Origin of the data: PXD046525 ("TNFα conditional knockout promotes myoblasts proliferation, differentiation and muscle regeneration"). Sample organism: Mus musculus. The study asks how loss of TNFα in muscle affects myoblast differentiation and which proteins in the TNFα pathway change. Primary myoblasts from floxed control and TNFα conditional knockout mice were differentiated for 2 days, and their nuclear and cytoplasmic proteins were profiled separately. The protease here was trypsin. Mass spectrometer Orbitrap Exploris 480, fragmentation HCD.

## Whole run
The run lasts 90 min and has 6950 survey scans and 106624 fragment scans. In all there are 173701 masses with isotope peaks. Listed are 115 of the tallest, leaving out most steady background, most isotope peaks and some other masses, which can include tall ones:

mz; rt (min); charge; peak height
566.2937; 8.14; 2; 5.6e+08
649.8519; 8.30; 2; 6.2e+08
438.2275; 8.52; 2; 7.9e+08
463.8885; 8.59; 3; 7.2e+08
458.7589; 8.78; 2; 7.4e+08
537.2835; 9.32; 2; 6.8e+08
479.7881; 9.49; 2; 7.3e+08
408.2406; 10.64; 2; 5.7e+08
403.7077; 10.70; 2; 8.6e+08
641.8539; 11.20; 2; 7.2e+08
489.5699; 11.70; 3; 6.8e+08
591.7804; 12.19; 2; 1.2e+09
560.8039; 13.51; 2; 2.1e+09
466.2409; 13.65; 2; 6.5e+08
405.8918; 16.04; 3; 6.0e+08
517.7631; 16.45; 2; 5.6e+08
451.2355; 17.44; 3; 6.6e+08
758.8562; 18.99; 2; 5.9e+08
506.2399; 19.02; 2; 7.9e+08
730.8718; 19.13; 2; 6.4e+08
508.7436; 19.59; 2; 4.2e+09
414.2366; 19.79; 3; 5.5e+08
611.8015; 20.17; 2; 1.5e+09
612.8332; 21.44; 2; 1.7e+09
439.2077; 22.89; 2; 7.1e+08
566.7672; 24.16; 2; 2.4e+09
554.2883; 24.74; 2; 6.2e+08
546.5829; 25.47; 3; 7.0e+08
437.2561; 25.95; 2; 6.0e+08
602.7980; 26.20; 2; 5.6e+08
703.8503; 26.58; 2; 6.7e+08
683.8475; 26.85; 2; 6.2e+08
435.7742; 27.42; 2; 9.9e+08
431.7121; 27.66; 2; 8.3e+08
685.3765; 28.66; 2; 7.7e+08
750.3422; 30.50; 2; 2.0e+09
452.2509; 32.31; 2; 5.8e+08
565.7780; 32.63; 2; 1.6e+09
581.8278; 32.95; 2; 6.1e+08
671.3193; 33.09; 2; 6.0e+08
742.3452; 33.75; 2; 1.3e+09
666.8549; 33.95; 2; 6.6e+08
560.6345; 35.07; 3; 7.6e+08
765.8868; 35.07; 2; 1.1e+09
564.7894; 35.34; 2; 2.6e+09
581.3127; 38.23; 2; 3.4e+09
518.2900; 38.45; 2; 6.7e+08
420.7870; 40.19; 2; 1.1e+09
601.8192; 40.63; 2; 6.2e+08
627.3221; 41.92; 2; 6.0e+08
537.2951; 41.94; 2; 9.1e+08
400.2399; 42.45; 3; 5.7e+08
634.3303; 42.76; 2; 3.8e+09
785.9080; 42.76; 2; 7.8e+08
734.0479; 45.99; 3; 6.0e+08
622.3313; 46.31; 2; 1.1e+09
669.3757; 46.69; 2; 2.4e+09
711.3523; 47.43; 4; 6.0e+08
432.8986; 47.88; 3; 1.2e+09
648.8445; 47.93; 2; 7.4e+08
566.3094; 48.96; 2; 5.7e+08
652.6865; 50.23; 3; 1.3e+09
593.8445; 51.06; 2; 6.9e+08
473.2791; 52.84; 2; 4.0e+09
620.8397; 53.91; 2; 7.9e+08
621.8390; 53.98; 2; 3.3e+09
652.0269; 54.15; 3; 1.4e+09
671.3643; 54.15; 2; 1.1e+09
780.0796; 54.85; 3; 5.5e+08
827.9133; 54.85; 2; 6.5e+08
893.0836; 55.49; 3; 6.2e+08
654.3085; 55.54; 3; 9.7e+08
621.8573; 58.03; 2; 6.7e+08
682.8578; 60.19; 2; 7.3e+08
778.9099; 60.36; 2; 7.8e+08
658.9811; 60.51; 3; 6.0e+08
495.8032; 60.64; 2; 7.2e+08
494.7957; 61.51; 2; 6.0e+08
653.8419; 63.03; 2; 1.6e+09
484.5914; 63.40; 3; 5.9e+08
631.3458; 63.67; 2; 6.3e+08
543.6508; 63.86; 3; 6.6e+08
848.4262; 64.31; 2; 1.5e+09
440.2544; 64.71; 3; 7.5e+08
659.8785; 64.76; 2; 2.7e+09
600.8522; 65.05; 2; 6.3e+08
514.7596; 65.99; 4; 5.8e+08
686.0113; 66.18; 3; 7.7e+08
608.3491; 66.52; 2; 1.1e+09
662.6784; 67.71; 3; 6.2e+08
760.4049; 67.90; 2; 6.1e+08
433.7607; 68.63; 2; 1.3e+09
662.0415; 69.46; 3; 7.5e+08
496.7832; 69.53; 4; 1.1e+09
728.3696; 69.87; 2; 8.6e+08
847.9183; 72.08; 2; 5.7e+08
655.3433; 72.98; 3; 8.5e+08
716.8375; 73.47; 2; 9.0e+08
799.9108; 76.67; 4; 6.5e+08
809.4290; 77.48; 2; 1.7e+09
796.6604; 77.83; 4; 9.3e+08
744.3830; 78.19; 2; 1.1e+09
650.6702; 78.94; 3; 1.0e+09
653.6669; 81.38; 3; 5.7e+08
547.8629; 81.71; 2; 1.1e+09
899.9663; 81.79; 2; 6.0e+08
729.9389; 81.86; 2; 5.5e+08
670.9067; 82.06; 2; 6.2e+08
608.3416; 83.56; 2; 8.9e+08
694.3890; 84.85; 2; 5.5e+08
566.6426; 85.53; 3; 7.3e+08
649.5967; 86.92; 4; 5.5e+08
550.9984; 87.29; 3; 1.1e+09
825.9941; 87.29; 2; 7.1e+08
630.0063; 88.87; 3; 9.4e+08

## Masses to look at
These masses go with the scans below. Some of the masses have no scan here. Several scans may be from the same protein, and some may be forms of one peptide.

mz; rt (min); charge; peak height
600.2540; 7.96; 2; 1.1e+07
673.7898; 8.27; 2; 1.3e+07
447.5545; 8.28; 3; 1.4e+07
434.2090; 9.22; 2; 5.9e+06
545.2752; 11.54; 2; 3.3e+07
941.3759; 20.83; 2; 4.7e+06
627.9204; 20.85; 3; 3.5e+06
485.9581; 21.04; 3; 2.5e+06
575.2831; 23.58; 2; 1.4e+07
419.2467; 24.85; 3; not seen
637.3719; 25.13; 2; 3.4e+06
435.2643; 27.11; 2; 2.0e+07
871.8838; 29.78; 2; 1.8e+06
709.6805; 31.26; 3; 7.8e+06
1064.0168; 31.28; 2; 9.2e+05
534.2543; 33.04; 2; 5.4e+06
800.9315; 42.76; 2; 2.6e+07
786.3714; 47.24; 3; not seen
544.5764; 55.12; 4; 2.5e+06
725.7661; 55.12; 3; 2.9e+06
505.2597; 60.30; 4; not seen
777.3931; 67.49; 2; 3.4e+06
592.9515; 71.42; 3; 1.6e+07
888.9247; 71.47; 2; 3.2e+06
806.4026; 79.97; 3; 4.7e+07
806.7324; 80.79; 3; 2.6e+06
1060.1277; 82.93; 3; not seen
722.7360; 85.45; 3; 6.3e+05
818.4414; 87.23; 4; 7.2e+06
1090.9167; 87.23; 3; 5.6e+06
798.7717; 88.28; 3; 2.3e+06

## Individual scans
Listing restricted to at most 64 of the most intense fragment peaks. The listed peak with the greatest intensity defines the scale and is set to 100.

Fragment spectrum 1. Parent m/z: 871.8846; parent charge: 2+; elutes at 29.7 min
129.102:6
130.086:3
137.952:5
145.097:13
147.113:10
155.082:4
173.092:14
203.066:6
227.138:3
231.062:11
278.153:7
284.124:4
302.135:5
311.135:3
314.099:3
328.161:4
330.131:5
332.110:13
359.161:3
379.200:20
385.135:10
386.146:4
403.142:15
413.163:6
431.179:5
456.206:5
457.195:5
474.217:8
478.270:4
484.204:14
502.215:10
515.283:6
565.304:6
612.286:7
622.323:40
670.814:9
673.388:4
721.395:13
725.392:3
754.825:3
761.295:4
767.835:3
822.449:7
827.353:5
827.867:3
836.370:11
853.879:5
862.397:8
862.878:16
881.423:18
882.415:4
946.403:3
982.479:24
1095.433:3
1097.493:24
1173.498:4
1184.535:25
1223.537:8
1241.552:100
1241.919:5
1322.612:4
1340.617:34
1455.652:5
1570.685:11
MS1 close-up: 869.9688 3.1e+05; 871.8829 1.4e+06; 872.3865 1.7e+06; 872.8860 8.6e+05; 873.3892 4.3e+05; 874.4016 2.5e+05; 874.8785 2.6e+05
Peptide call: ATN(+0.98)DVGSDTC(+57.02)VGSVTMK
How sure: 99%
Next best: none
Matched peaks: 1241.552 [y12], 622.323 [y6], 1340.617 [y13], 1184.535 [y11], 1097.493 [y10], 982.479 [y9], 379.200 [y3], 881.423 [y8], 862.878 [precursor-18^2+], 403.142 [b4], 173.092 [b2], 484.204 [b5-18], 721.395 [y7], 145.097 [a2], 332.110 [internal-TN(+0.98)D], 836.370 [y16^2+], 1570.685 [y15], 231.062 [internal-N(+0.98)D], 385.135 [b4-18], 147.113 [y1], 502.215 [b5], 670.814 [y13^2+], 1223.537 [y12-18], 474.217 [a5], 278.153 [y2], 565.304 [y5], 129.102 [y1-18], 203.066 [internal-SD], 431.179 [internal-TN(+0.98)DV], 1455.652 [y14], 330.131 [internal-N(+0.98)DV], 827.353 [y16-18^2+], 1322.612 [y13-18], 761.295 [b8], 478.270 [y4], 155.082 [b2-18], 314.099 [internal-TN(+0.98)D-18], 130.086 [y1-17]

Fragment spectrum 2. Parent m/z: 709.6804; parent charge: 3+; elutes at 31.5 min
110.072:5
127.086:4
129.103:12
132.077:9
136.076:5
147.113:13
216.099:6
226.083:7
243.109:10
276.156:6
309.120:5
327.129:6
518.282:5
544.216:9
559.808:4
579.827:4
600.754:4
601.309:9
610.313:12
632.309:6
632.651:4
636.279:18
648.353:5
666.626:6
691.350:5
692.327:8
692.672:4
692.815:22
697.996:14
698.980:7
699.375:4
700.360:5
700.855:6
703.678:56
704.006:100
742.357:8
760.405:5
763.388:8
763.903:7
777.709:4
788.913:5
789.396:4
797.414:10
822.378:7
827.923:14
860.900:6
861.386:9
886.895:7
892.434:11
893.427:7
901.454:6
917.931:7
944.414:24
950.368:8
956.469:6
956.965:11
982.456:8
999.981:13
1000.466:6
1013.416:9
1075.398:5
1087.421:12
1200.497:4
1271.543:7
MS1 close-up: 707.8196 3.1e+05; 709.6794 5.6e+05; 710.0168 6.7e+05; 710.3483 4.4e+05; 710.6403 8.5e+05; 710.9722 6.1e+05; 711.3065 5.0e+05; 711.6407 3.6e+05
Peptide call: QSQEEETHRLEIEELEK
How sure: 99%
Next best: none
Matched peaks: 704.006 [precursor-17^3+], 703.678 [precursor-18^3+], 827.923 [y13^2+], 147.113 [y1], 999.981 [y16^2+], 129.103 [y1-18], 892.434 [y14^2+], 956.965 [y15^2+ isotope], 861.386 [b14-17^2+], 763.388 [y12^2+], 982.456 [b16-17^2+], 917.931 [b15-17^2+], 860.900 [b14-18^2+], 216.099 [b2], 956.469 [y15^2+], 276.156 [y2], 327.129 [b3-17], 760.405 [y6], 518.282 [y4], 110.072 [immonium H], 648.353 [y10^2+], 579.827 [y9^2+]

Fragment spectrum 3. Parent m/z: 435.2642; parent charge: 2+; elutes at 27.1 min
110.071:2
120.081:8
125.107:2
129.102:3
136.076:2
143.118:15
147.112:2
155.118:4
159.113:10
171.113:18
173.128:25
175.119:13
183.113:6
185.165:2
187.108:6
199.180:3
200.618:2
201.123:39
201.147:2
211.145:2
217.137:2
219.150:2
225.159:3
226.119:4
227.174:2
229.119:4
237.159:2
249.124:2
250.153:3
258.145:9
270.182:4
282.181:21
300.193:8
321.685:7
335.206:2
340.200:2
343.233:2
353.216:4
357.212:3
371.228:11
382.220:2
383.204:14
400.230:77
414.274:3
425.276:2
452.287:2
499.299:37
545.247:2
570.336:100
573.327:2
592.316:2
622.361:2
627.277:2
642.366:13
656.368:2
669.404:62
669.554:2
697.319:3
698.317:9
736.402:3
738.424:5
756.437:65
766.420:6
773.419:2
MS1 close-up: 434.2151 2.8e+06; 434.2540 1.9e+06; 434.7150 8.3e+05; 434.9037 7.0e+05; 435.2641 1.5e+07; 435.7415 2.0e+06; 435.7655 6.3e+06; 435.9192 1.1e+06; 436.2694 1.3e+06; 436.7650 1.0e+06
Peptide call: LSVAVPQR
How sure: 99%
Next best: none
Matched peaks: 570.336 [y5], 400.230 [y3], 756.437 [y7], 669.404 [y6], 201.123 [b2], 499.299 [y4], 173.128 [a2], 282.181 [b3-18], 171.113 [internal-VA], 143.118 [internal-VA-28], 383.204 [y3-17], 175.119 [y1], 371.228 [b4], 159.113 [internal-SV-28], 258.145 [internal-SVA], 300.193 [b3], 187.108 [internal-SV], 183.113 [b2-18], 738.424 [y7-18], 270.182 [internal-VAV], 353.216 [b4-18], 226.119 [internal-PQ], 250.153 [y4^2+], 357.212 [internal-SVAV], 335.206 [y6^2+], 382.220 [y3-18], 343.233 [a4], 452.287 [b5-18]

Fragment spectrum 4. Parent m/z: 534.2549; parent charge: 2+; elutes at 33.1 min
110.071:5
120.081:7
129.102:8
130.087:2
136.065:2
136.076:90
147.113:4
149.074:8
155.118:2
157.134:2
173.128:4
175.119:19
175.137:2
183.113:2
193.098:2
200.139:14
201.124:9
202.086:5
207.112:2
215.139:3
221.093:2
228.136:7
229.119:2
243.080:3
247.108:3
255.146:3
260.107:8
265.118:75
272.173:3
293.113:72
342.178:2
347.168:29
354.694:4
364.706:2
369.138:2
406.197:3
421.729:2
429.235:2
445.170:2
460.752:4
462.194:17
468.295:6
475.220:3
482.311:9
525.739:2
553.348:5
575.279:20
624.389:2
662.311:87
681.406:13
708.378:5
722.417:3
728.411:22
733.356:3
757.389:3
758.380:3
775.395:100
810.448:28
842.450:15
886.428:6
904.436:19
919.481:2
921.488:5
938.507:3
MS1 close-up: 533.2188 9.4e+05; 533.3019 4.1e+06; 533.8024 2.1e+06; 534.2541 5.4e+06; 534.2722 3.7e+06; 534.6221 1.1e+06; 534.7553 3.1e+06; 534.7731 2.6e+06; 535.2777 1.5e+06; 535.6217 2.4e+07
Peptide call: YEISIDGDR
How sure: 99%
Next best: none
Matched peaks: 775.395 [y7], 136.076 [immonium Y], 662.311 [y6], 265.118 [a2], 293.113 [b2], 347.168 [y3], 575.279 [y5], 175.119 [y1], 904.436 [y8], 462.194 [y4], 201.124 [internal-IS], 886.428 [y8-18], 173.128 [internal-IS-28], 406.197 [b3], 475.220 [b4-18], 757.389 [y7-18], 445.170 [y4-17], 429.235 [internal-ISID], 525.739 [precursor-17^2+], 229.119 [internal-ID], 183.113 [internal-IS-18]

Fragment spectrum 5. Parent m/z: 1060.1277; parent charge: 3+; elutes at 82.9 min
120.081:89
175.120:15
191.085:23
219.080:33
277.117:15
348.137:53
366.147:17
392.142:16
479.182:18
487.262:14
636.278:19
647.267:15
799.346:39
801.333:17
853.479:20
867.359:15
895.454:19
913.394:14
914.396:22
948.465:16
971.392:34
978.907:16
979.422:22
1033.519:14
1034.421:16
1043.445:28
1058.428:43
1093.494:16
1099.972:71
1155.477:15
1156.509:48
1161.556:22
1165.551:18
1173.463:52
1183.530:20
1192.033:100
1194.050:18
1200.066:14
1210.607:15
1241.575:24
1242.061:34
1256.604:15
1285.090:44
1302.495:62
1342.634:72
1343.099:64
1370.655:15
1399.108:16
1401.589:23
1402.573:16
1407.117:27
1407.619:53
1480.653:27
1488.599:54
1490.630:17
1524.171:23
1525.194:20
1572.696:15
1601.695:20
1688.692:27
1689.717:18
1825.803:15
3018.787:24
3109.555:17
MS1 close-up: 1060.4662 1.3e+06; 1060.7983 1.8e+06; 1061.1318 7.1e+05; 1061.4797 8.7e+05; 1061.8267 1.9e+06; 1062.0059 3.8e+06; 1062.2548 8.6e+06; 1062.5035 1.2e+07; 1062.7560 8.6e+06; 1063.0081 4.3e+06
Peptide call: MSFEDSVAILEMHSLSVEDSGDYTC(+57.02)EAR
How sure: 99%
Next best: none
Matched peaks: 1192.033 [y21^2+], 120.081 [immonium F], 1099.972 [y19^2+], 1302.495 [y11], 1488.599 [y13], 348.137 [b3-18], 1407.619 [y25^2+ isotope], 1173.463 [y10], 1156.509 [y20^2+], 1285.090 [y23^2+], 1058.428 [y9], 799.346 [y6], 971.392 [y8], 219.080 [b2], 1043.445 [y18^2+], 1480.653 [y26^2+], 1688.692 [y15], 1407.117 [y25^2+], 1241.575 [y22^2+], 191.085 [a2], 1524.171 [y27^2+], 1183.530 [y21-17^2+], 1601.695 [y14], 636.278 [y5], 479.182 [internal-SFED], 801.333 [y14^2+], 366.147 [b3], 1034.421 [y18-18^2+], 1402.573 [b25^2+], 978.907 [y17^2+], 867.359 [b8], 175.120 [y1], 487.262 [internal-ILEM], 913.394 [y16^2+]

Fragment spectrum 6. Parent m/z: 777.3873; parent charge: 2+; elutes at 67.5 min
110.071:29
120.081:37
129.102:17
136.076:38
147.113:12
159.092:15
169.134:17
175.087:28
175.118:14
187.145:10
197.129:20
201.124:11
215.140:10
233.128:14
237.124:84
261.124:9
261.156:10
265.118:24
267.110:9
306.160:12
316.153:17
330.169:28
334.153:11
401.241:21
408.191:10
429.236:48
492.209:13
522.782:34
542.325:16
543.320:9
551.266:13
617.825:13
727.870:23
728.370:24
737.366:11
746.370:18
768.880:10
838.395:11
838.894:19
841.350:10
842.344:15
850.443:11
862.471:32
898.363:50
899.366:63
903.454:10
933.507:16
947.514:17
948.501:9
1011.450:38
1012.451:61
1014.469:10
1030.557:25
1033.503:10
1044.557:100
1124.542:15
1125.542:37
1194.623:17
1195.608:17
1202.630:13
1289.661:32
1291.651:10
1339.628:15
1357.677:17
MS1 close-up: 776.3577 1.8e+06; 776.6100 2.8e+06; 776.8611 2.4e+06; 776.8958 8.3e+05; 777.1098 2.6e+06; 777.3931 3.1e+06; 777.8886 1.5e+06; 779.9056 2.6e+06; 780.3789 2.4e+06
Peptide call: TYSGTPPISVSWMK
How sure: 99%
Next best: none
Matched peaks: 1044.557 [y9], 237.124 [a2], 136.076 [immonium Y], 522.782 [y9^2+], 1289.661 [y12], 265.118 [b2], 129.102 [y1-18], 159.092 [immonium W], 492.209 [b5-18], 1202.630 [y11], 551.266 [y4], 147.113 [y1], 737.366 [y6], 850.443 [y7], 768.880 [precursor-17^2+], 261.124 [y2-17]

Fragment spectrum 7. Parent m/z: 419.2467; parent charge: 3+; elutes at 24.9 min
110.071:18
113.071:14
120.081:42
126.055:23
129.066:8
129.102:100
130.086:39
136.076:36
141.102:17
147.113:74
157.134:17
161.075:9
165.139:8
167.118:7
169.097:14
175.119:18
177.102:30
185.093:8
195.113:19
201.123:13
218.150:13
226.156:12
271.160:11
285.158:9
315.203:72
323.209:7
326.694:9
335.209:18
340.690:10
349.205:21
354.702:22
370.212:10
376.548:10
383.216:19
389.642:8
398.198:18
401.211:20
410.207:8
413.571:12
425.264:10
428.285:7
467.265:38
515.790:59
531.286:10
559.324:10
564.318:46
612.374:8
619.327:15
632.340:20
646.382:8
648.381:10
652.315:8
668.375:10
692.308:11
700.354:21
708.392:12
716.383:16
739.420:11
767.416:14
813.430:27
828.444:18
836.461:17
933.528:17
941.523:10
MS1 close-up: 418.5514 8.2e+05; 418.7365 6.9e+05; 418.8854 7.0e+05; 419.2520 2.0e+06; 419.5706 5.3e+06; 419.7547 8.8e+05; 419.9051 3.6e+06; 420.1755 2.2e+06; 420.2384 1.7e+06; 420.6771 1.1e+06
Peptide call: KPPPPT(-18.01)PMIPAK
How sure: 90%
Next best: none
Matched peaks: 129.102 [y1-18], 147.113 [y1], 315.203 [y3], 515.790 [y10^2+], 564.318 [y11^2+], 130.086 [y1-17], 467.265 [y9^2+], 349.205 [b7^2+], 195.113 [internal-PP], 828.444 [b8], 836.461 [y8], 141.102 [internal-PA-28], 933.528 [y9], 619.327 [internal-PPT(-18.01)PMI], 169.097 [internal-PA], 201.123 [y2-17], 218.150 [y2], 413.571 [precursor-17^3+], 226.156 [b2], 739.420 [y7], 559.324 [y5], 370.212 [y7^2+], 376.548 [y11^3+], 340.690 [b7-17^2+], 941.523 [b9], 323.209 [b3], 428.285 [y4], 167.118 [internal-PP-28]

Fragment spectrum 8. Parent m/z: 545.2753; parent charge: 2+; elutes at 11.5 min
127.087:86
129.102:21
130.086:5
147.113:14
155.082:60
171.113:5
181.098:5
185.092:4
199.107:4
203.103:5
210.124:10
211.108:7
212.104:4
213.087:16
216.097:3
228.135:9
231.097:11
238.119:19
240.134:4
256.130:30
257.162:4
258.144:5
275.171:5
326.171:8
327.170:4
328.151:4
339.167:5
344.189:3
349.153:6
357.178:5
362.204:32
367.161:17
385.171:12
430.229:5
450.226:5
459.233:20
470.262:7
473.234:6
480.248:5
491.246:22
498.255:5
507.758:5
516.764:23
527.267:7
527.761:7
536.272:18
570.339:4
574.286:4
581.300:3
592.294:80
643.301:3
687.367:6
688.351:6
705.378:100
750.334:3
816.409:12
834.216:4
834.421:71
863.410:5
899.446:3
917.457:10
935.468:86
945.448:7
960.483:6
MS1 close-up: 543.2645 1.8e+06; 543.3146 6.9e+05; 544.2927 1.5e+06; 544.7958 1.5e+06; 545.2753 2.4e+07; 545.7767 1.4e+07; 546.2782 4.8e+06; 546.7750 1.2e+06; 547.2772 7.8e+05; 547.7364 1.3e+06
Peptide call: GPTELTESQK
How sure: 99%
Next best: none
Matched peaks: 705.378 [y6], 127.087 [a2], 935.468 [y8], 592.294 [y5], 834.421 [y7], 155.082 [b2], 362.204 [y3], 256.130 [b3], 516.764 [y9^2+], 491.246 [y4], 129.102 [y1-18], 459.233 [y8-18^2+], 238.119 [b3-18], 536.272 [precursor-18^2+], 367.161 [b4-18], 213.087 [internal-TE-18], 147.113 [y1], 816.409 [y7-18], 385.171 [b4], 231.097 [internal-TE], 917.457 [y8-18], 228.135 [a3], 470.262 [a5], 473.234 [y4-18], 687.367 [y6-18], 688.351 [y6-17], 203.103 [internal-TE-28], 258.144 [y2-17], 275.171 [y2], 130.086 [y1-17], 181.098 [internal-PT-18], 357.178 [a4], 171.113 [internal-PT-28], 498.255 [b5], 480.248 [b5-18], 507.758 [y9-18^2+], 199.107 [internal-PT], 328.151 [internal-PTE], 574.286 [y5-18], 257.162 [y2-18], 216.097 [internal-SQ]

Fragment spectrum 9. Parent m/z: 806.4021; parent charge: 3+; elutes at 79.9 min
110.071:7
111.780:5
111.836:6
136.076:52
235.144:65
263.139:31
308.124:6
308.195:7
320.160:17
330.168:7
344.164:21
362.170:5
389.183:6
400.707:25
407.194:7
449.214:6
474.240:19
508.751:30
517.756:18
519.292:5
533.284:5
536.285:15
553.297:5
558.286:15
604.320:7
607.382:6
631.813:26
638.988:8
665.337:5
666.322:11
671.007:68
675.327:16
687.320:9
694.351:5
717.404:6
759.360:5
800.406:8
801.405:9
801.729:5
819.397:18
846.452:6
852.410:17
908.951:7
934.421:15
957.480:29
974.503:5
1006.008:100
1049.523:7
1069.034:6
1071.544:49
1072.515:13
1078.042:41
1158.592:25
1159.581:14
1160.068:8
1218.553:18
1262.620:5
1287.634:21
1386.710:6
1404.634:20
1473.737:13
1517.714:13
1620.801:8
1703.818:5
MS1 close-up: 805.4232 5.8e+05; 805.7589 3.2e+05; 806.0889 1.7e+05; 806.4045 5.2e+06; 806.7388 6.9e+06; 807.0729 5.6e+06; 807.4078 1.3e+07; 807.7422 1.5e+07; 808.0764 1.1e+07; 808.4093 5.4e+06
Peptide call: VYGSPPISVLWFHDGNEISSGR
How sure: 99%
Next best: none
Matched peaks: 1006.008 [y18^2+], 235.144 [a2], 136.076 [immonium Y], 1078.042 [y20^2+], 263.139 [b2], 957.480 [y17^2+], 1404.634 [y12], 819.397 [y8], 1218.553 [y11], 852.410 [y15^2+], 320.160 [b3], 934.421 [y9], 1517.714 [y13], 801.405 [b8], 800.406 [precursor-18^3+], 1049.523 [y19^2+], 908.951 [y16^2+], 407.194 [b4], 110.071 [immonium H], 308.195 [internal-PPI], 330.168 [internal-EIS], 1069.034 [y20-18^2+], 308.124 [internal-YGS], 607.382 [internal-PPISVL], 389.183 [b4-18], 759.360 [y13^2+], 1703.818 [y15], 519.292 [y5]

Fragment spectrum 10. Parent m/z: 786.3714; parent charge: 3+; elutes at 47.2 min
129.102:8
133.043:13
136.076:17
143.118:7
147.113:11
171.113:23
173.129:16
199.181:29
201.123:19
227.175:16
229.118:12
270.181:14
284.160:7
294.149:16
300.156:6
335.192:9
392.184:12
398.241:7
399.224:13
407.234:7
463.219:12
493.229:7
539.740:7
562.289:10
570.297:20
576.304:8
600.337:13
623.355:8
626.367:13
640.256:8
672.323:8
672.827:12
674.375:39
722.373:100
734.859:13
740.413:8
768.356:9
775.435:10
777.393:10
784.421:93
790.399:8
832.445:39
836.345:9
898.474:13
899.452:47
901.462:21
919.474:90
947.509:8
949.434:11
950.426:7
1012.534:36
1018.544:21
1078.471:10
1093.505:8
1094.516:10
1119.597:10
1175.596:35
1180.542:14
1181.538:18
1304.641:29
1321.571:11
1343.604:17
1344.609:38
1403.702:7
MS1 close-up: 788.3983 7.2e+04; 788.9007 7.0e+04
Peptide call: VTTGDTC(+57.02)TLEC(+57.02)TVSGTPELSTK
How sure: 99%
Next best: none
Matched peaks: 919.474 [y9], 674.375 [y6], 832.445 [y8], 901.462 [y9-18], 1018.544 [y10], 201.123 [b2], 173.129 [a2], 133.043 [immonium C(cam)], 147.113 [y1], 949.434 [b9], 1078.471 [b10], 1119.597 [y11], 335.192 [y3], 836.345 [b8], 129.102 [y1-18], 284.160 [b3-18]

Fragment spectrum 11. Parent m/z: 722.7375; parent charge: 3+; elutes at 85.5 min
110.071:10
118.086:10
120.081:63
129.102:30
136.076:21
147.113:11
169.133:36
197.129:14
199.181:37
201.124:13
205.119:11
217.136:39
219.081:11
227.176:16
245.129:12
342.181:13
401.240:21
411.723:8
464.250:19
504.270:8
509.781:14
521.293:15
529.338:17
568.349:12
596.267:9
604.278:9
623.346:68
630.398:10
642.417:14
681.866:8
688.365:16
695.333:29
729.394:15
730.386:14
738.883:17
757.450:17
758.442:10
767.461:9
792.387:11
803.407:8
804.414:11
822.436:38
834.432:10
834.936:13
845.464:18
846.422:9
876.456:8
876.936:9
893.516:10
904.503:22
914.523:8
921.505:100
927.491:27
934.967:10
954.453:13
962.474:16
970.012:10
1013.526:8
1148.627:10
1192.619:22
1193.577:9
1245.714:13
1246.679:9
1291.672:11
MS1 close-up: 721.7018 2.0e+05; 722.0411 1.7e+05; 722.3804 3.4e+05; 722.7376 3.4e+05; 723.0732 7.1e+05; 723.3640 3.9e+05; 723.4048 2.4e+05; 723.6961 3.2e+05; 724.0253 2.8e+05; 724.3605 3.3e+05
Peptide call: LILSEHEVPPFFDLKPVSV
How sure: 99%
Next best: none
Matched peaks: 921.505 [b8], 623.346 [y11^2+], 120.081 [immonium F], 217.136 [internal-PF-28], 822.436 [b7], 199.181 [a2], 169.133 [internal-VP-28], 904.503 [y8], 401.240 [y4], 529.338 [y5], 757.450 [y7], 227.176 [b2], 509.781 [b9^2+], 642.417 [y6], 197.129 [internal-VP], 342.181 [internal-PPF], 201.124 [internal-LS], 245.129 [internal-PF], 804.414 [b7-18], 205.119 [y2], 110.071 [immonium H], 1148.627 [y10], 118.086 [y1], 604.278 [internal-PPFFD], 411.723 [b7^2+]

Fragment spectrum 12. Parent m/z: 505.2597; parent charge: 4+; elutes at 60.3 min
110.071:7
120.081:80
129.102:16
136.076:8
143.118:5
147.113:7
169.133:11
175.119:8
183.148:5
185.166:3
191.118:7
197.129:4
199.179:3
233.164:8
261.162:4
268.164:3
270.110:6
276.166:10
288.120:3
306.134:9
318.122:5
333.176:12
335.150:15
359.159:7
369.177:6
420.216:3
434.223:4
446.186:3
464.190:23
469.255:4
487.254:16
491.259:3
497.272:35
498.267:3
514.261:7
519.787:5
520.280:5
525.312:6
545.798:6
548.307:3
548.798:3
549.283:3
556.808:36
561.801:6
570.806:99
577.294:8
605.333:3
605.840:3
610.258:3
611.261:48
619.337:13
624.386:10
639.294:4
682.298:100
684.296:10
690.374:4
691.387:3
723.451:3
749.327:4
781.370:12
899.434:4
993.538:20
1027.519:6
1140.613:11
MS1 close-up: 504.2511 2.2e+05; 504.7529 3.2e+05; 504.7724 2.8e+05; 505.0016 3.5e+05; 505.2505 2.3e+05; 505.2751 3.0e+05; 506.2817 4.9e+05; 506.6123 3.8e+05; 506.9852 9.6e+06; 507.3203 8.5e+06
Peptide call: LKDVHETLGFPVAFEC(+57.02)R
How sure: 99%
Next best: none
Matched peaks: 682.298 [y5], 570.806 [b10^2+], 120.081 [immonium F], 611.261 [y4], 497.272 [b9^2+], 464.190 [y3], 993.538 [b9], 335.150 [y2], 619.337 [b11^2+], 781.370 [y6], 169.133 [internal-PV-28], 1140.613 [b10], 306.134 [y4^2+], 175.119 [y1], 110.071 [immonium H], 561.801 [b10-18^2+], 318.122 [y2-17], 197.129 [internal-PV], 446.186 [y3-18], 268.164 [internal-PVA]

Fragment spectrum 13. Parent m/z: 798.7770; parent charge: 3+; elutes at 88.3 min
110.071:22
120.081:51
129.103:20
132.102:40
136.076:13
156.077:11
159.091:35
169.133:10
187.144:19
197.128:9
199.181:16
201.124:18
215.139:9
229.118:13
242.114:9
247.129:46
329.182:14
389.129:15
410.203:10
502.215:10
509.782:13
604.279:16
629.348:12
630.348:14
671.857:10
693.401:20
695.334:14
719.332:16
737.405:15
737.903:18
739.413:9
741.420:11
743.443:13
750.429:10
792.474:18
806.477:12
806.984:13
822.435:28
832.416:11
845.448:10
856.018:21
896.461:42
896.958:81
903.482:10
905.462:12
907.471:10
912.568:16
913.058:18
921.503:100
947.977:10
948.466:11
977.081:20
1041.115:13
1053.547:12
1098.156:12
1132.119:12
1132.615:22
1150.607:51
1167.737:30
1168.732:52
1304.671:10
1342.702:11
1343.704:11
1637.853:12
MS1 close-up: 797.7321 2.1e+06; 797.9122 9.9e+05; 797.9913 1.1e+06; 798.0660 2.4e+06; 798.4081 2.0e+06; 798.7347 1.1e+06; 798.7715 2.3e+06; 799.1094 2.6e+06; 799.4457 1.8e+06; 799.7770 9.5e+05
Compared with scan 11, the neutral mass is about 228.12 Da heavier. Shared peaks include that scan's b7, b8 and b9^2+. Moved by the same mass, divided by the ion's charge: that scan's y4 to 629.348 (y6 here), y8 to 1132.615 (y10 here), y11^2+ to 737.405 (y13^2+ here).
Peptide call: LILSEHEVPPFFDLKPVSVDL
How sure: 90%
Next best: none
Matched peaks: 921.503 [b8], 120.081 [immonium F], 247.129 [y2], 132.102 [y1], 822.435 [b7], 1132.615 [y10], 110.071 [immonium H], 737.903 [y13^2+ isotope], 199.181 [a2], 604.279 [internal-PPFFD], 737.405 [y13^2+], 229.118 [y2-18], 509.782 [b9^2+], 629.348 [y6], 1637.853 [b14]

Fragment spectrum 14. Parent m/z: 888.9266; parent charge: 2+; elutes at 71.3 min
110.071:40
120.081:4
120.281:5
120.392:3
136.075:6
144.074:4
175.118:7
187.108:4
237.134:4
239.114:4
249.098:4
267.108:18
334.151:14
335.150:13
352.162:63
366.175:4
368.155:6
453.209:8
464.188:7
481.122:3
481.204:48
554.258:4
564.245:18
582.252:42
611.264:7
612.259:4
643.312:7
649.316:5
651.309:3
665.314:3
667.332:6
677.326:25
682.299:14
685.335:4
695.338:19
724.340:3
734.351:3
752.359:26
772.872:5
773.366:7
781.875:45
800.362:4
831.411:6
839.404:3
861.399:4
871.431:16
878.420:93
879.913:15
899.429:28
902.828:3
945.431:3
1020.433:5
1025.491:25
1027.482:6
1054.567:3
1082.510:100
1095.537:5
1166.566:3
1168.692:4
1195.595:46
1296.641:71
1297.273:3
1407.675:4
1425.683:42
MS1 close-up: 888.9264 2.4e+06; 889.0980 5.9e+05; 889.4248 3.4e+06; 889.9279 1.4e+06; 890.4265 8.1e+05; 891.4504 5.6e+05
Compared with scan 12, the neutral mass is about 241.17 Da lighter. Shared peaks include scan 12's y1, y2, y3, y4 and y5. Moved by the same mass: scan 12's b9 to 752.359 (b7 here), b10 to 899.429 (b8 here).
Peptide call: DVHETLGFPVAFEC(+57.02)R
How sure: 99%
Next best: none
Matched peaks: 1082.510 [y9], 878.420 [y7], 1296.641 [y11], 352.162 [b3], 481.204 [b4], 1195.595 [y10], 781.875 [y13^2+], 1425.683 [y12], 582.252 [b5], 110.071 [immonium H], 899.429 [b8], 752.359 [b7], 677.326 [b6-18], 1025.491 [y8], 695.338 [b6], 564.245 [b5-18], 267.108 [internal-HE], 871.431 [a8], 879.913 [precursor-18^2+], 682.299 [y5], 334.151 [b3-18], 335.150 [y2], 453.209 [a4], 611.264 [y4], 773.366 [y13-17^2+], 464.188 [y3], 175.118 [y1], 831.411 [y14^2+], 368.155 [internal-HET], 772.872 [y13-18^2+], 1407.675 [y12-18], 239.114 [internal-HE-28], 237.134 [internal-VH], 120.081 [immonium F], 187.108 [a2], 366.175 [internal-VHE], 554.258 [a5], 861.399 [y7-17], 249.098 [internal-HE-18], 734.351 [b7-18]

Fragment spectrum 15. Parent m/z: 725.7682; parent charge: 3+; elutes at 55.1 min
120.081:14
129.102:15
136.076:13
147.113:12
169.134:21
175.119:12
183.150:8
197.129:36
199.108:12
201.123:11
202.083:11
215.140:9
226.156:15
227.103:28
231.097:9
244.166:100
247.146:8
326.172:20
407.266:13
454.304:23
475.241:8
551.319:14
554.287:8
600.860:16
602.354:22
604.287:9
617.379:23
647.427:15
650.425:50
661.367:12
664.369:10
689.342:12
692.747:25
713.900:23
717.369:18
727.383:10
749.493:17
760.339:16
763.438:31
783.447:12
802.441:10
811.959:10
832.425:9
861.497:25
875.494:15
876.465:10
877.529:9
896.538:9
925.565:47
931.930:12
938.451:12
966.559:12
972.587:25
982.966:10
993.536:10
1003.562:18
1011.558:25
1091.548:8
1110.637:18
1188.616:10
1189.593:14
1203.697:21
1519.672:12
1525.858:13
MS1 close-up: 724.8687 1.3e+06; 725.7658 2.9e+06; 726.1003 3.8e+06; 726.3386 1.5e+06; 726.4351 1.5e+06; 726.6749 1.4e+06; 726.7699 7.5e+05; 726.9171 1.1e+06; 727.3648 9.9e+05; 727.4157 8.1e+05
Peptide call: VPEPPKKPVPEEVVPVPIPK
How sure: 99%
Next best: none
Matched peaks: 244.166 [y2], 650.425 [y6], 925.565 [y17^2+], 197.129 [b2], 763.438 [b14^2+], 227.103 [internal-PE], 861.497 [b16^2+], 972.587 [b9], 692.747 [y19^3+], 713.900 [b13^2+], 617.379 [y17^3+], 454.304 [y4], 602.354 [y11^2+], 1203.697 [y11], 169.134 [a2], 326.172 [b3], 749.493 [y7], 647.427 [internal-PPKKPV], 226.156 [y2-18], 129.102 [y1-18], 1525.858 [b14], 407.266 [internal-PVPI], 147.113 [y1], 199.108 [internal-PE-28], 966.559 [b18^2+], 664.369 [b12^2+], 811.959 [b15^2+], 554.287 [internal-PEEVV]

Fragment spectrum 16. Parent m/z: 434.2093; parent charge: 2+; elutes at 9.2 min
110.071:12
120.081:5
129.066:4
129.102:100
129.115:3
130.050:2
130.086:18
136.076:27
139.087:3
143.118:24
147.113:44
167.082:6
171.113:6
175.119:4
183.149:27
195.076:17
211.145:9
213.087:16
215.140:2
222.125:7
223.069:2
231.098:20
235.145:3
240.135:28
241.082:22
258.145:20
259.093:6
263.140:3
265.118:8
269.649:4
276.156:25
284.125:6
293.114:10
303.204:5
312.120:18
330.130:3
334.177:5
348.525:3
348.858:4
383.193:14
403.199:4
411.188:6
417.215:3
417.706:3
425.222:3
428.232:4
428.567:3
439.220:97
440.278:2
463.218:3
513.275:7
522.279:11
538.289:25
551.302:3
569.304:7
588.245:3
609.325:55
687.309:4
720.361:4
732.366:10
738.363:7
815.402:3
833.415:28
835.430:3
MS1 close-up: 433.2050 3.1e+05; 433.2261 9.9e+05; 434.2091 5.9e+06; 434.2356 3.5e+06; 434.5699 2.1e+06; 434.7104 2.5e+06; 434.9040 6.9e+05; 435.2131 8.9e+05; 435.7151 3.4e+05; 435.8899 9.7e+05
Peptide call: EEAVYEK
How sure: 99%
Next best: none
Matched peaks: 129.102 [y1-18], 439.220 [y3], 609.325 [y5], 147.113 [y1], 136.076 [immonium Y], 538.289 [y4], 276.156 [y2], 143.118 [internal-AV-28], 241.082 [b2-18], 258.145 [y2-18], 231.098 [a2], 312.120 [b3-18], 130.086 [y1-17], 293.114 [internal-YE], 265.118 [internal-YE-28], 738.363 [y6], 171.113 [internal-AV], 259.093 [b2], 411.188 [b4-18], 334.177 [internal-AVY], 720.361 [y6-18], 269.649 [y4^2+], 235.145 [internal-VY-28], 330.130 [b3], 263.140 [internal-VY], 463.218 [internal-EAVY]

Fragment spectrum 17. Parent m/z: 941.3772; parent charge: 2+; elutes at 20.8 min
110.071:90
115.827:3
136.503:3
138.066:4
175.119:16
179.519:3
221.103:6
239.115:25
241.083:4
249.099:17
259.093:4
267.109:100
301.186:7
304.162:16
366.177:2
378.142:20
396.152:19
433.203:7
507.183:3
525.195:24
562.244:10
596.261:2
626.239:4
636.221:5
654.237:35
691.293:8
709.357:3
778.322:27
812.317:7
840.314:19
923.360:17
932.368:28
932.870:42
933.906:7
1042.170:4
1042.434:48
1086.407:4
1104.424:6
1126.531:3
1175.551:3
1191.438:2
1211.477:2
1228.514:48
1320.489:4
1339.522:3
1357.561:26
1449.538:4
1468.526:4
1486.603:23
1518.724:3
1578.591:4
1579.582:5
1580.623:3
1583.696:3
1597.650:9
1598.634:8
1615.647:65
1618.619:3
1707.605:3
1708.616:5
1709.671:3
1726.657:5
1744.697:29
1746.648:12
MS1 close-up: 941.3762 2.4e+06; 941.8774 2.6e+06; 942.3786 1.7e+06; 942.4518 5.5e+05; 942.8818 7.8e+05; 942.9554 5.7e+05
Peptide call: HEEEEWTYSEEEER
How sure: 99%
Next best: none
Matched peaks: 267.109 [b2], 110.071 [immonium H], 1615.647 [y12], 1042.434 [y8], 1228.514 [y9], 932.870 [precursor-17^2+], 654.237 [b5], 1744.697 [y13], 932.368 [precursor-18^2+], 778.322 [y6], 1357.561 [y10], 239.115 [a2], 525.195 [b4], 1486.603 [y11], 378.142 [b3-18], 840.314 [b6], 396.152 [b3], 923.360 [b7-18], 249.099 [b2-18], 304.162 [y2], 175.119 [y1], 562.244 [y4], 1597.650 [y12-18], 1598.634 [y12-17], 691.293 [y5], 812.317 [a6], 433.203 [y3], 1104.424 [b8], 1579.582 [b12 isotope], 1726.657 [y13-18], 636.221 [b5-18], 1708.616 [b13 isotope], 1449.538 [b11], 1086.407 [b8-18], 1578.591 [b12], 241.083 [internal-EE-18], 1320.489 [b10], 626.239 [a5], 259.093 [internal-EE], 1707.605 [b13], 507.183 [b4-18], 1339.522 [y10-18], 1211.477 [y9-17], 1191.438 [b9]

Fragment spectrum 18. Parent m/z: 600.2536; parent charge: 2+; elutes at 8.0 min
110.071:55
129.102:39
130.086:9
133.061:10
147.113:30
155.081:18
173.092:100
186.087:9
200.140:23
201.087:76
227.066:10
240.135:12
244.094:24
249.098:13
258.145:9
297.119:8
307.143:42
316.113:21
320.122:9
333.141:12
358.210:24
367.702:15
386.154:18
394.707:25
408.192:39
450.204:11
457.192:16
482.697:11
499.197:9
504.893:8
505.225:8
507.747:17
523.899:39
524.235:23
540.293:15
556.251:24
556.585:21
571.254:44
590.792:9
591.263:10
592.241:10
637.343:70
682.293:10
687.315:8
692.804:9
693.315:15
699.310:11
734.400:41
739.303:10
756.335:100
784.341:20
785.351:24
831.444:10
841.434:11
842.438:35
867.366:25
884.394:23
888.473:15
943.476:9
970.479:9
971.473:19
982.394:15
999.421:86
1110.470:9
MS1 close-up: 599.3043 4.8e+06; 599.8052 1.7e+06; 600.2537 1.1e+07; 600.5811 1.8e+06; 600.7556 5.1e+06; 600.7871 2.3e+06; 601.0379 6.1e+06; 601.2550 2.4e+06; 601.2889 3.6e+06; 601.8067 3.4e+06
Peptide call: AEDQGQYTC(+57.02)K
How sure: 99%
Next best: none
Matched peaks: 173.092 [a2], 756.335 [y6], 999.421 [y8], 201.087 [b2], 571.254 [y4], 307.143 [y2], 408.192 [y3], 129.102 [y1-18], 147.113 [y1], 867.366 [y7-17], 244.094 [internal-DQ], 884.394 [y7], 316.113 [b3], 982.394 [y8-17], 699.310 [y5], 682.293 [y5-17], 739.303 [y6-17], 186.087 [internal-QG], 130.086 [y1-17]

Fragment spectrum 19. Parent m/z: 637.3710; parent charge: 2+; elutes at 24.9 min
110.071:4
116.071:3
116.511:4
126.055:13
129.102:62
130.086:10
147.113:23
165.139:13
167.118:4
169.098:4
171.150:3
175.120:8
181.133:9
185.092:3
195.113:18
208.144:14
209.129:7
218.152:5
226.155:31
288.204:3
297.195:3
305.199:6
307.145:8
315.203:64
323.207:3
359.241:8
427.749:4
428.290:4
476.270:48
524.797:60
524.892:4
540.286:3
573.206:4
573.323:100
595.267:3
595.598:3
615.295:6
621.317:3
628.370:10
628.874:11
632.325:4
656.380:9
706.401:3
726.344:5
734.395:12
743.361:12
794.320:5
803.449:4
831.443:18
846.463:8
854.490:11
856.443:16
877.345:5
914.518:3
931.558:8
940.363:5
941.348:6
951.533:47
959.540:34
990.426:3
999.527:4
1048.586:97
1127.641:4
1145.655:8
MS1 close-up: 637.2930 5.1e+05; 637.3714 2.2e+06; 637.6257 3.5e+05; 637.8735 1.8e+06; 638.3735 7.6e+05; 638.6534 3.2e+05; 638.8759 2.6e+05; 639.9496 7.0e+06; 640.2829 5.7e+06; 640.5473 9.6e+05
Against scan 7, the neutral mass is about 18.01 Da heavier. Shared peaks include scan 7's b2, b3, y1, y2, y3 and y4. Shifted by that mass, divided by the ion's charge: scan 7's b9 to 959.540, y9 to 951.533, y9^2+ to 476.270, y10^2+ to 524.797, y11^2+ to 573.323.
Peptide call: KPPPPTPMIPAK
How sure: 99%
Next best: none
Matched peaks: 573.323 [y11^2+], 1048.586 [y10], 315.203 [y3], 129.102 [y1-18], 524.797 [y10^2+], 476.270 [y9^2+], 951.533 [y9], 959.540 [b9], 226.155 [b2], 147.113 [y1], 195.113 [internal-PP], 208.144 [b2-18], 628.874 [precursor-18^2+ isotope], 628.370 [precursor-18^2+], 130.086 [y1-17], 656.380 [y6], 209.129 [b2-17], 305.199 [b3-18], 218.152 [y2], 428.290 [y4], 427.749 [y8^2+], 169.098 [internal-PA], 167.118 [internal-PP-28], 323.207 [b3], 297.195 [y3-18], 540.286 [internal-PTPMI]

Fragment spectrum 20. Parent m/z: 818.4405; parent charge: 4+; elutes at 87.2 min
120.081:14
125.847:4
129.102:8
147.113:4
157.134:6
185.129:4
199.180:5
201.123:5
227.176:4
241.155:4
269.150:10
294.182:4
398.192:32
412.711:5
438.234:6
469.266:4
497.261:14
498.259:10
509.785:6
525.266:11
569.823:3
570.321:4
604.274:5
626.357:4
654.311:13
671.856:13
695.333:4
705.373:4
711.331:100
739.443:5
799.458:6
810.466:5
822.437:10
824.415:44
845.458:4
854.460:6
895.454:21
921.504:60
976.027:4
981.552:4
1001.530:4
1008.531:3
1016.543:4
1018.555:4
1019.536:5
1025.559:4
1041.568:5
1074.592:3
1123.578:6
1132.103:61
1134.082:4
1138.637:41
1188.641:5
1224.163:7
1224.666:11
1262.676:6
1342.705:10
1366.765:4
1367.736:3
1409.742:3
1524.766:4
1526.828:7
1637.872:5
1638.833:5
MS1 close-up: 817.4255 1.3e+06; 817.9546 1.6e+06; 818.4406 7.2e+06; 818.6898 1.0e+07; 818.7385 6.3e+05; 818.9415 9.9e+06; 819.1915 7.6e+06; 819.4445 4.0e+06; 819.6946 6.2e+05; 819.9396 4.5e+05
Against scan 13, this peptide measures about 876.42 Da heavier. Shared peaks include scan 13's b7, b8, b9^2+ and b14. Shifted by that mass: that scan's y1 to 1008.531 (y10 here), y2 to 1123.578 (y11 here).
Peptide call: LILSEHEVPPFFDLKPVSVDLALGESGSFK
How sure: 99%
Next best: none
Matched peaks: 711.331 [y7], 1132.103 [b20^2+], 921.504 [b8], 824.415 [y8], 895.454 [y9], 120.081 [immonium F], 654.311 [y6], 525.266 [y5], 1224.666 [b22^2+ isotope], 822.437 [b7], 498.259 [internal-PVSVD], 129.102 [y1-18], 1224.163 [b22^2+], 438.234 [y4], 1262.676 [b11], 157.134 [internal-LA-28], 509.785 [b9^2+], 1123.578 [y11], 201.123 [internal-LS], 199.180 [a2], 412.711 [y8^2+], 1637.872 [b14], 1188.641 [b21^2+], 604.274 [internal-PPFFD], 1524.766 [b13], 1018.555 [b9], 147.113 [y1], 294.182 [y2], 1016.543 [b18-17^2+], 227.176 [b2], 185.129 [internal-LA], 981.552 [b17^2+], 705.373 [b12^2+], 1008.531 [y10], 1074.592 [b19^2+], 1409.742 [b12]

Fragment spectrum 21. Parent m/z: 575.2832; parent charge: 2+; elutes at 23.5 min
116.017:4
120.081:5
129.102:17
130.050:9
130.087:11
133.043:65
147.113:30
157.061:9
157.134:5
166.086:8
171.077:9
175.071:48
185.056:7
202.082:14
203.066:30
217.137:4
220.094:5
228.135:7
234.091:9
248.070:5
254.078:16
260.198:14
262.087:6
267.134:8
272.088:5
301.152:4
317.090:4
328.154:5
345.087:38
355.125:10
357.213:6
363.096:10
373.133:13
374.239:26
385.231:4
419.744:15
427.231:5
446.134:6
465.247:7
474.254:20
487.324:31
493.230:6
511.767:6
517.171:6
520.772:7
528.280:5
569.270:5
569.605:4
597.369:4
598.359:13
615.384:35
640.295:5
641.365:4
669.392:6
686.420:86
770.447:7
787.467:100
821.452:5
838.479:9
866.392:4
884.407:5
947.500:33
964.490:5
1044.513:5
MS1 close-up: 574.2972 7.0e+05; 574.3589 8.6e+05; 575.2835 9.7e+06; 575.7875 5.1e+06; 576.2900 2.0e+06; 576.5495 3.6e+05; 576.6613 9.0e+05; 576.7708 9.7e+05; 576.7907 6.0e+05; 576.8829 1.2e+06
Peptide call: DSC(+57.02)TAQLNIK
How sure: 99%
Next best: none
Matched peaks: 787.467 [y7], 686.420 [y6], 133.043 [immonium C(cam)], 175.071 [a2], 345.087 [b3-18], 615.384 [y5], 947.500 [y8], 487.324 [y4], 147.113 [y1], 203.066 [b2], 374.239 [y3], 474.254 [y8^2+], 129.102 [y1-18], 260.198 [y2], 598.359 [y5-17], 130.087 [y1-17], 363.096 [b3], 234.091 [internal-C(+57.02)T-28], 770.447 [y7-17], 228.135 [internal-LN], 465.247 [y8-18^2+], 185.056 [b2-18], 262.087 [internal-C(+57.02)T], 357.213 [y3-17], 517.171 [b5-18], 446.134 [b4-18], 669.392 [y6-17], 248.070 [internal-SC(+57.02)], 427.231 [internal-AQLN], 385.231 [y7-18^2+], 301.152 [internal-TAQ]

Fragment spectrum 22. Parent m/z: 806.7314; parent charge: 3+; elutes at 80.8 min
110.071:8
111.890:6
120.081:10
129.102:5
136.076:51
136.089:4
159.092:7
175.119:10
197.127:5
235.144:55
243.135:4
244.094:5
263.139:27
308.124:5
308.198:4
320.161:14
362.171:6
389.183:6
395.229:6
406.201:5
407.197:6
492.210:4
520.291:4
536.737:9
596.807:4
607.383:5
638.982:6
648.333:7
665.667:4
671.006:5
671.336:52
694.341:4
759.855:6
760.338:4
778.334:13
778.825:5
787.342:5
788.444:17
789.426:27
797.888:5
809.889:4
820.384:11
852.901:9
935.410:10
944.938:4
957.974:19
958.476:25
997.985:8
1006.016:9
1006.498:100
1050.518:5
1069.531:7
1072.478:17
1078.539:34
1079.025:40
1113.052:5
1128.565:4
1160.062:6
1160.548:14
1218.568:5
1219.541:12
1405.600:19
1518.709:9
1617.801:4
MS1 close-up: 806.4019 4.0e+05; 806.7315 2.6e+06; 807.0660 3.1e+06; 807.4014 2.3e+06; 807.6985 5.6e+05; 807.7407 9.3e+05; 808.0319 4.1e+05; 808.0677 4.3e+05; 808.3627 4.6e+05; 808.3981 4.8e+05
Relative to scan 9, the neutral mass is about 0.99 Da heavier. Recurring here: that scan's b2, b3 and b4. Shifted by that mass: that scan's y8 to 820.384, y9 to 935.410, y11 to 1219.541, y12 to 1405.600, y13 to 1518.709.
Peptide call: VYGSPPISVLWFHDGN(+0.98)EISSGR
How sure: 95%
Next best: none
Matched peaks: 1006.498 [y18^2+], 235.144 [a2], 136.076 [immonium Y], 1078.539 [y20^2+], 263.139 [b2], 958.476 [y17^2+ isotope], 957.974 [y17^2+], 1405.600 [y12], 1072.478 [y10], 320.161 [b3], 1219.541 [y11], 820.384 [y8], 175.119 [y1], 935.410 [y9], 120.081 [immonium F], 852.901 [y15^2+], 1518.709 [y13], 536.737 [y10^2+], 110.071 [immonium H], 997.985 [b18-18^2+], 159.092 [immonium W], 648.333 [y6], 1069.531 [y20-18^2+], 407.197 [b4], 395.229 [internal-SPPI], 1160.062 [y21^2+], 759.855 [y13^2+], 389.183 [b4-18], 1050.518 [b19^2+], 406.201 [y4], 308.124 [internal-YGS], 607.383 [internal-PPISVL], 308.198 [internal-PPI], 243.135 [internal-EI]

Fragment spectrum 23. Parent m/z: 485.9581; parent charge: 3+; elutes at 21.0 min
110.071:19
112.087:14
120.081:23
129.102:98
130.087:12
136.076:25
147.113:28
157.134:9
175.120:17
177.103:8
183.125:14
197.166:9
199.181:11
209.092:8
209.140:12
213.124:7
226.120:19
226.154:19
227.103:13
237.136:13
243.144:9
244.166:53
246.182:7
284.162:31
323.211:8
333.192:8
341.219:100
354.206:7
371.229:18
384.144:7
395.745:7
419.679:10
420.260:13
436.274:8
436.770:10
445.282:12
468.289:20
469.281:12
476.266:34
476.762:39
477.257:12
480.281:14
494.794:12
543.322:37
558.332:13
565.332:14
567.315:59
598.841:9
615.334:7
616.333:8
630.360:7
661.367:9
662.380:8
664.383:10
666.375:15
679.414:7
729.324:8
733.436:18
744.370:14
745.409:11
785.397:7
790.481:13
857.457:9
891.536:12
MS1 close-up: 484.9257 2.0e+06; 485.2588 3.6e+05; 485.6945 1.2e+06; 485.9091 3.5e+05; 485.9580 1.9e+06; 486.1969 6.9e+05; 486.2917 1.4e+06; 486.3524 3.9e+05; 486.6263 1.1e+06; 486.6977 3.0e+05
Peptide call: KIEPPPKVPEPPK
How sure: 99%
Next best: none
Matched peaks: 341.219 [y3], 129.102 [y1-18], 567.315 [y5], 244.166 [y2], 543.322 [y10^2+], 284.162 [y5^2+], 147.113 [y1], 468.289 [b4], 226.154 [y2-18], 371.229 [b3], 666.375 [y6], 565.332 [b5], 480.281 [precursor-17^3+], 558.332 [b10^2+], 420.260 [internal-PPPK], 790.481 [b7], 227.103 [internal-EP], 130.087 [y1-17], 891.536 [y8], 494.794 [y9^2+], 445.282 [b8^2+], 436.770 [b8-17^2+], 664.383 [y12^2+], 598.841 [y11-18^2+], 323.211 [y3-18], 662.380 [b6], 209.092 [internal-EP-18], 436.274 [b8-18^2+], 354.206 [b3-17], 395.745 [b7^2+]

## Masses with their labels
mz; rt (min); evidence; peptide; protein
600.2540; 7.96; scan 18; AEDQGQYTC(+57.02)K; Ttn
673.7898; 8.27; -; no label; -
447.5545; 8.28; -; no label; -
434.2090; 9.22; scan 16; EEAVYEK; Ttn
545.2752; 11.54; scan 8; GPTELTESQK; Ttn
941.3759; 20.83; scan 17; HEEEEWTYSEEEER; Ttn
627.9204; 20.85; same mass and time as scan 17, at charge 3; HEEEEWTYSEEEER; Ttn
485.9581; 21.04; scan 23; KIEPPPKVPEPPK; Ttn
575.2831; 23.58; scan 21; DSC(+57.02)TAQLNIK; Ttn
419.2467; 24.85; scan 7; KPPPPT(-18.01)PMIPAK; Ttn
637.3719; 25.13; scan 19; KPPPPTPMIPAK; Ttn
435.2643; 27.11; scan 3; LSVAVPQR; Ttn
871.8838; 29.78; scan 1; ATN(+0.98)DVGSDTC(+57.02)VGSVTMK; Ttn
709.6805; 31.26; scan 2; QSQEEETHRLEIEELEK; Ttn
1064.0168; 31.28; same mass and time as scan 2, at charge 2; QSQEEETHRLEIEELEK; Ttn
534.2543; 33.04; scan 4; YEISIDGDR; Ttn
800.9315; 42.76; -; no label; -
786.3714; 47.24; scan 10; VTTGDTC(+57.02)TLEC(+57.02)TVSGTPELSTK; Ttn
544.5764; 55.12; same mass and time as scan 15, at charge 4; VPEPPKKPVPEEVVPVPIPK; Ttn
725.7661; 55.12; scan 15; VPEPPKKPVPEEVVPVPIPK; Ttn
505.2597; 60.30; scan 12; LKDVHETLGFPVAFEC(+57.02)R; Ttn
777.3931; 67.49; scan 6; TYSGTPPISVSWMK; Ttn
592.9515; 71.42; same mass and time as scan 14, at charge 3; DVHETLGFPVAFEC(+57.02)R; Ttn
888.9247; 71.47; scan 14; DVHETLGFPVAFEC(+57.02)R; Ttn
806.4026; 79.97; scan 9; VYGSPPISVLWFHDGNEISSGR; Ttn
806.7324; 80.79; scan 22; VYGSPPISVLWFHDGN(+0.98)EISSGR; Ttn
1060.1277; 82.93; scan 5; MSFEDSVAILEMHSLSVEDSGDYTC(+57.02)EAR; Ttn
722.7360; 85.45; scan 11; LILSEHEVPPFFDLKPVSV; Ttn
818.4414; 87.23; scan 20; LILSEHEVPPFFDLKPVSVDLALGESGSFK; Ttn
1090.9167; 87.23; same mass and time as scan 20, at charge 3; LILSEHEVPPFFDLKPVSVDLALGESGSFK; Ttn
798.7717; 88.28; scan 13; LILSEHEVPPFFDLKPVSVDL; Ttn

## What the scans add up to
- Scans 1, 2, 3, 4, 5, 6, 7, 8, 9, 10, 11, 12, 13, 14, 15, 16, 17, 18, 19, 20, 21, 22 and 23: 21 peptides of Titin (Ttn, A2ASS6). These scans cover residues 7837-7850, 8010-8026, 8091-8120, 8242-8269, 8361-8377, 8485-8506, 8593-8614, 9122-9131, 9503-9519, 9591-9599, 9696-9705, 9757-9766, 9900-9911, 9947-9953, 10167-10193, 10356-10363 and 10369-10382 of its 35213 residues.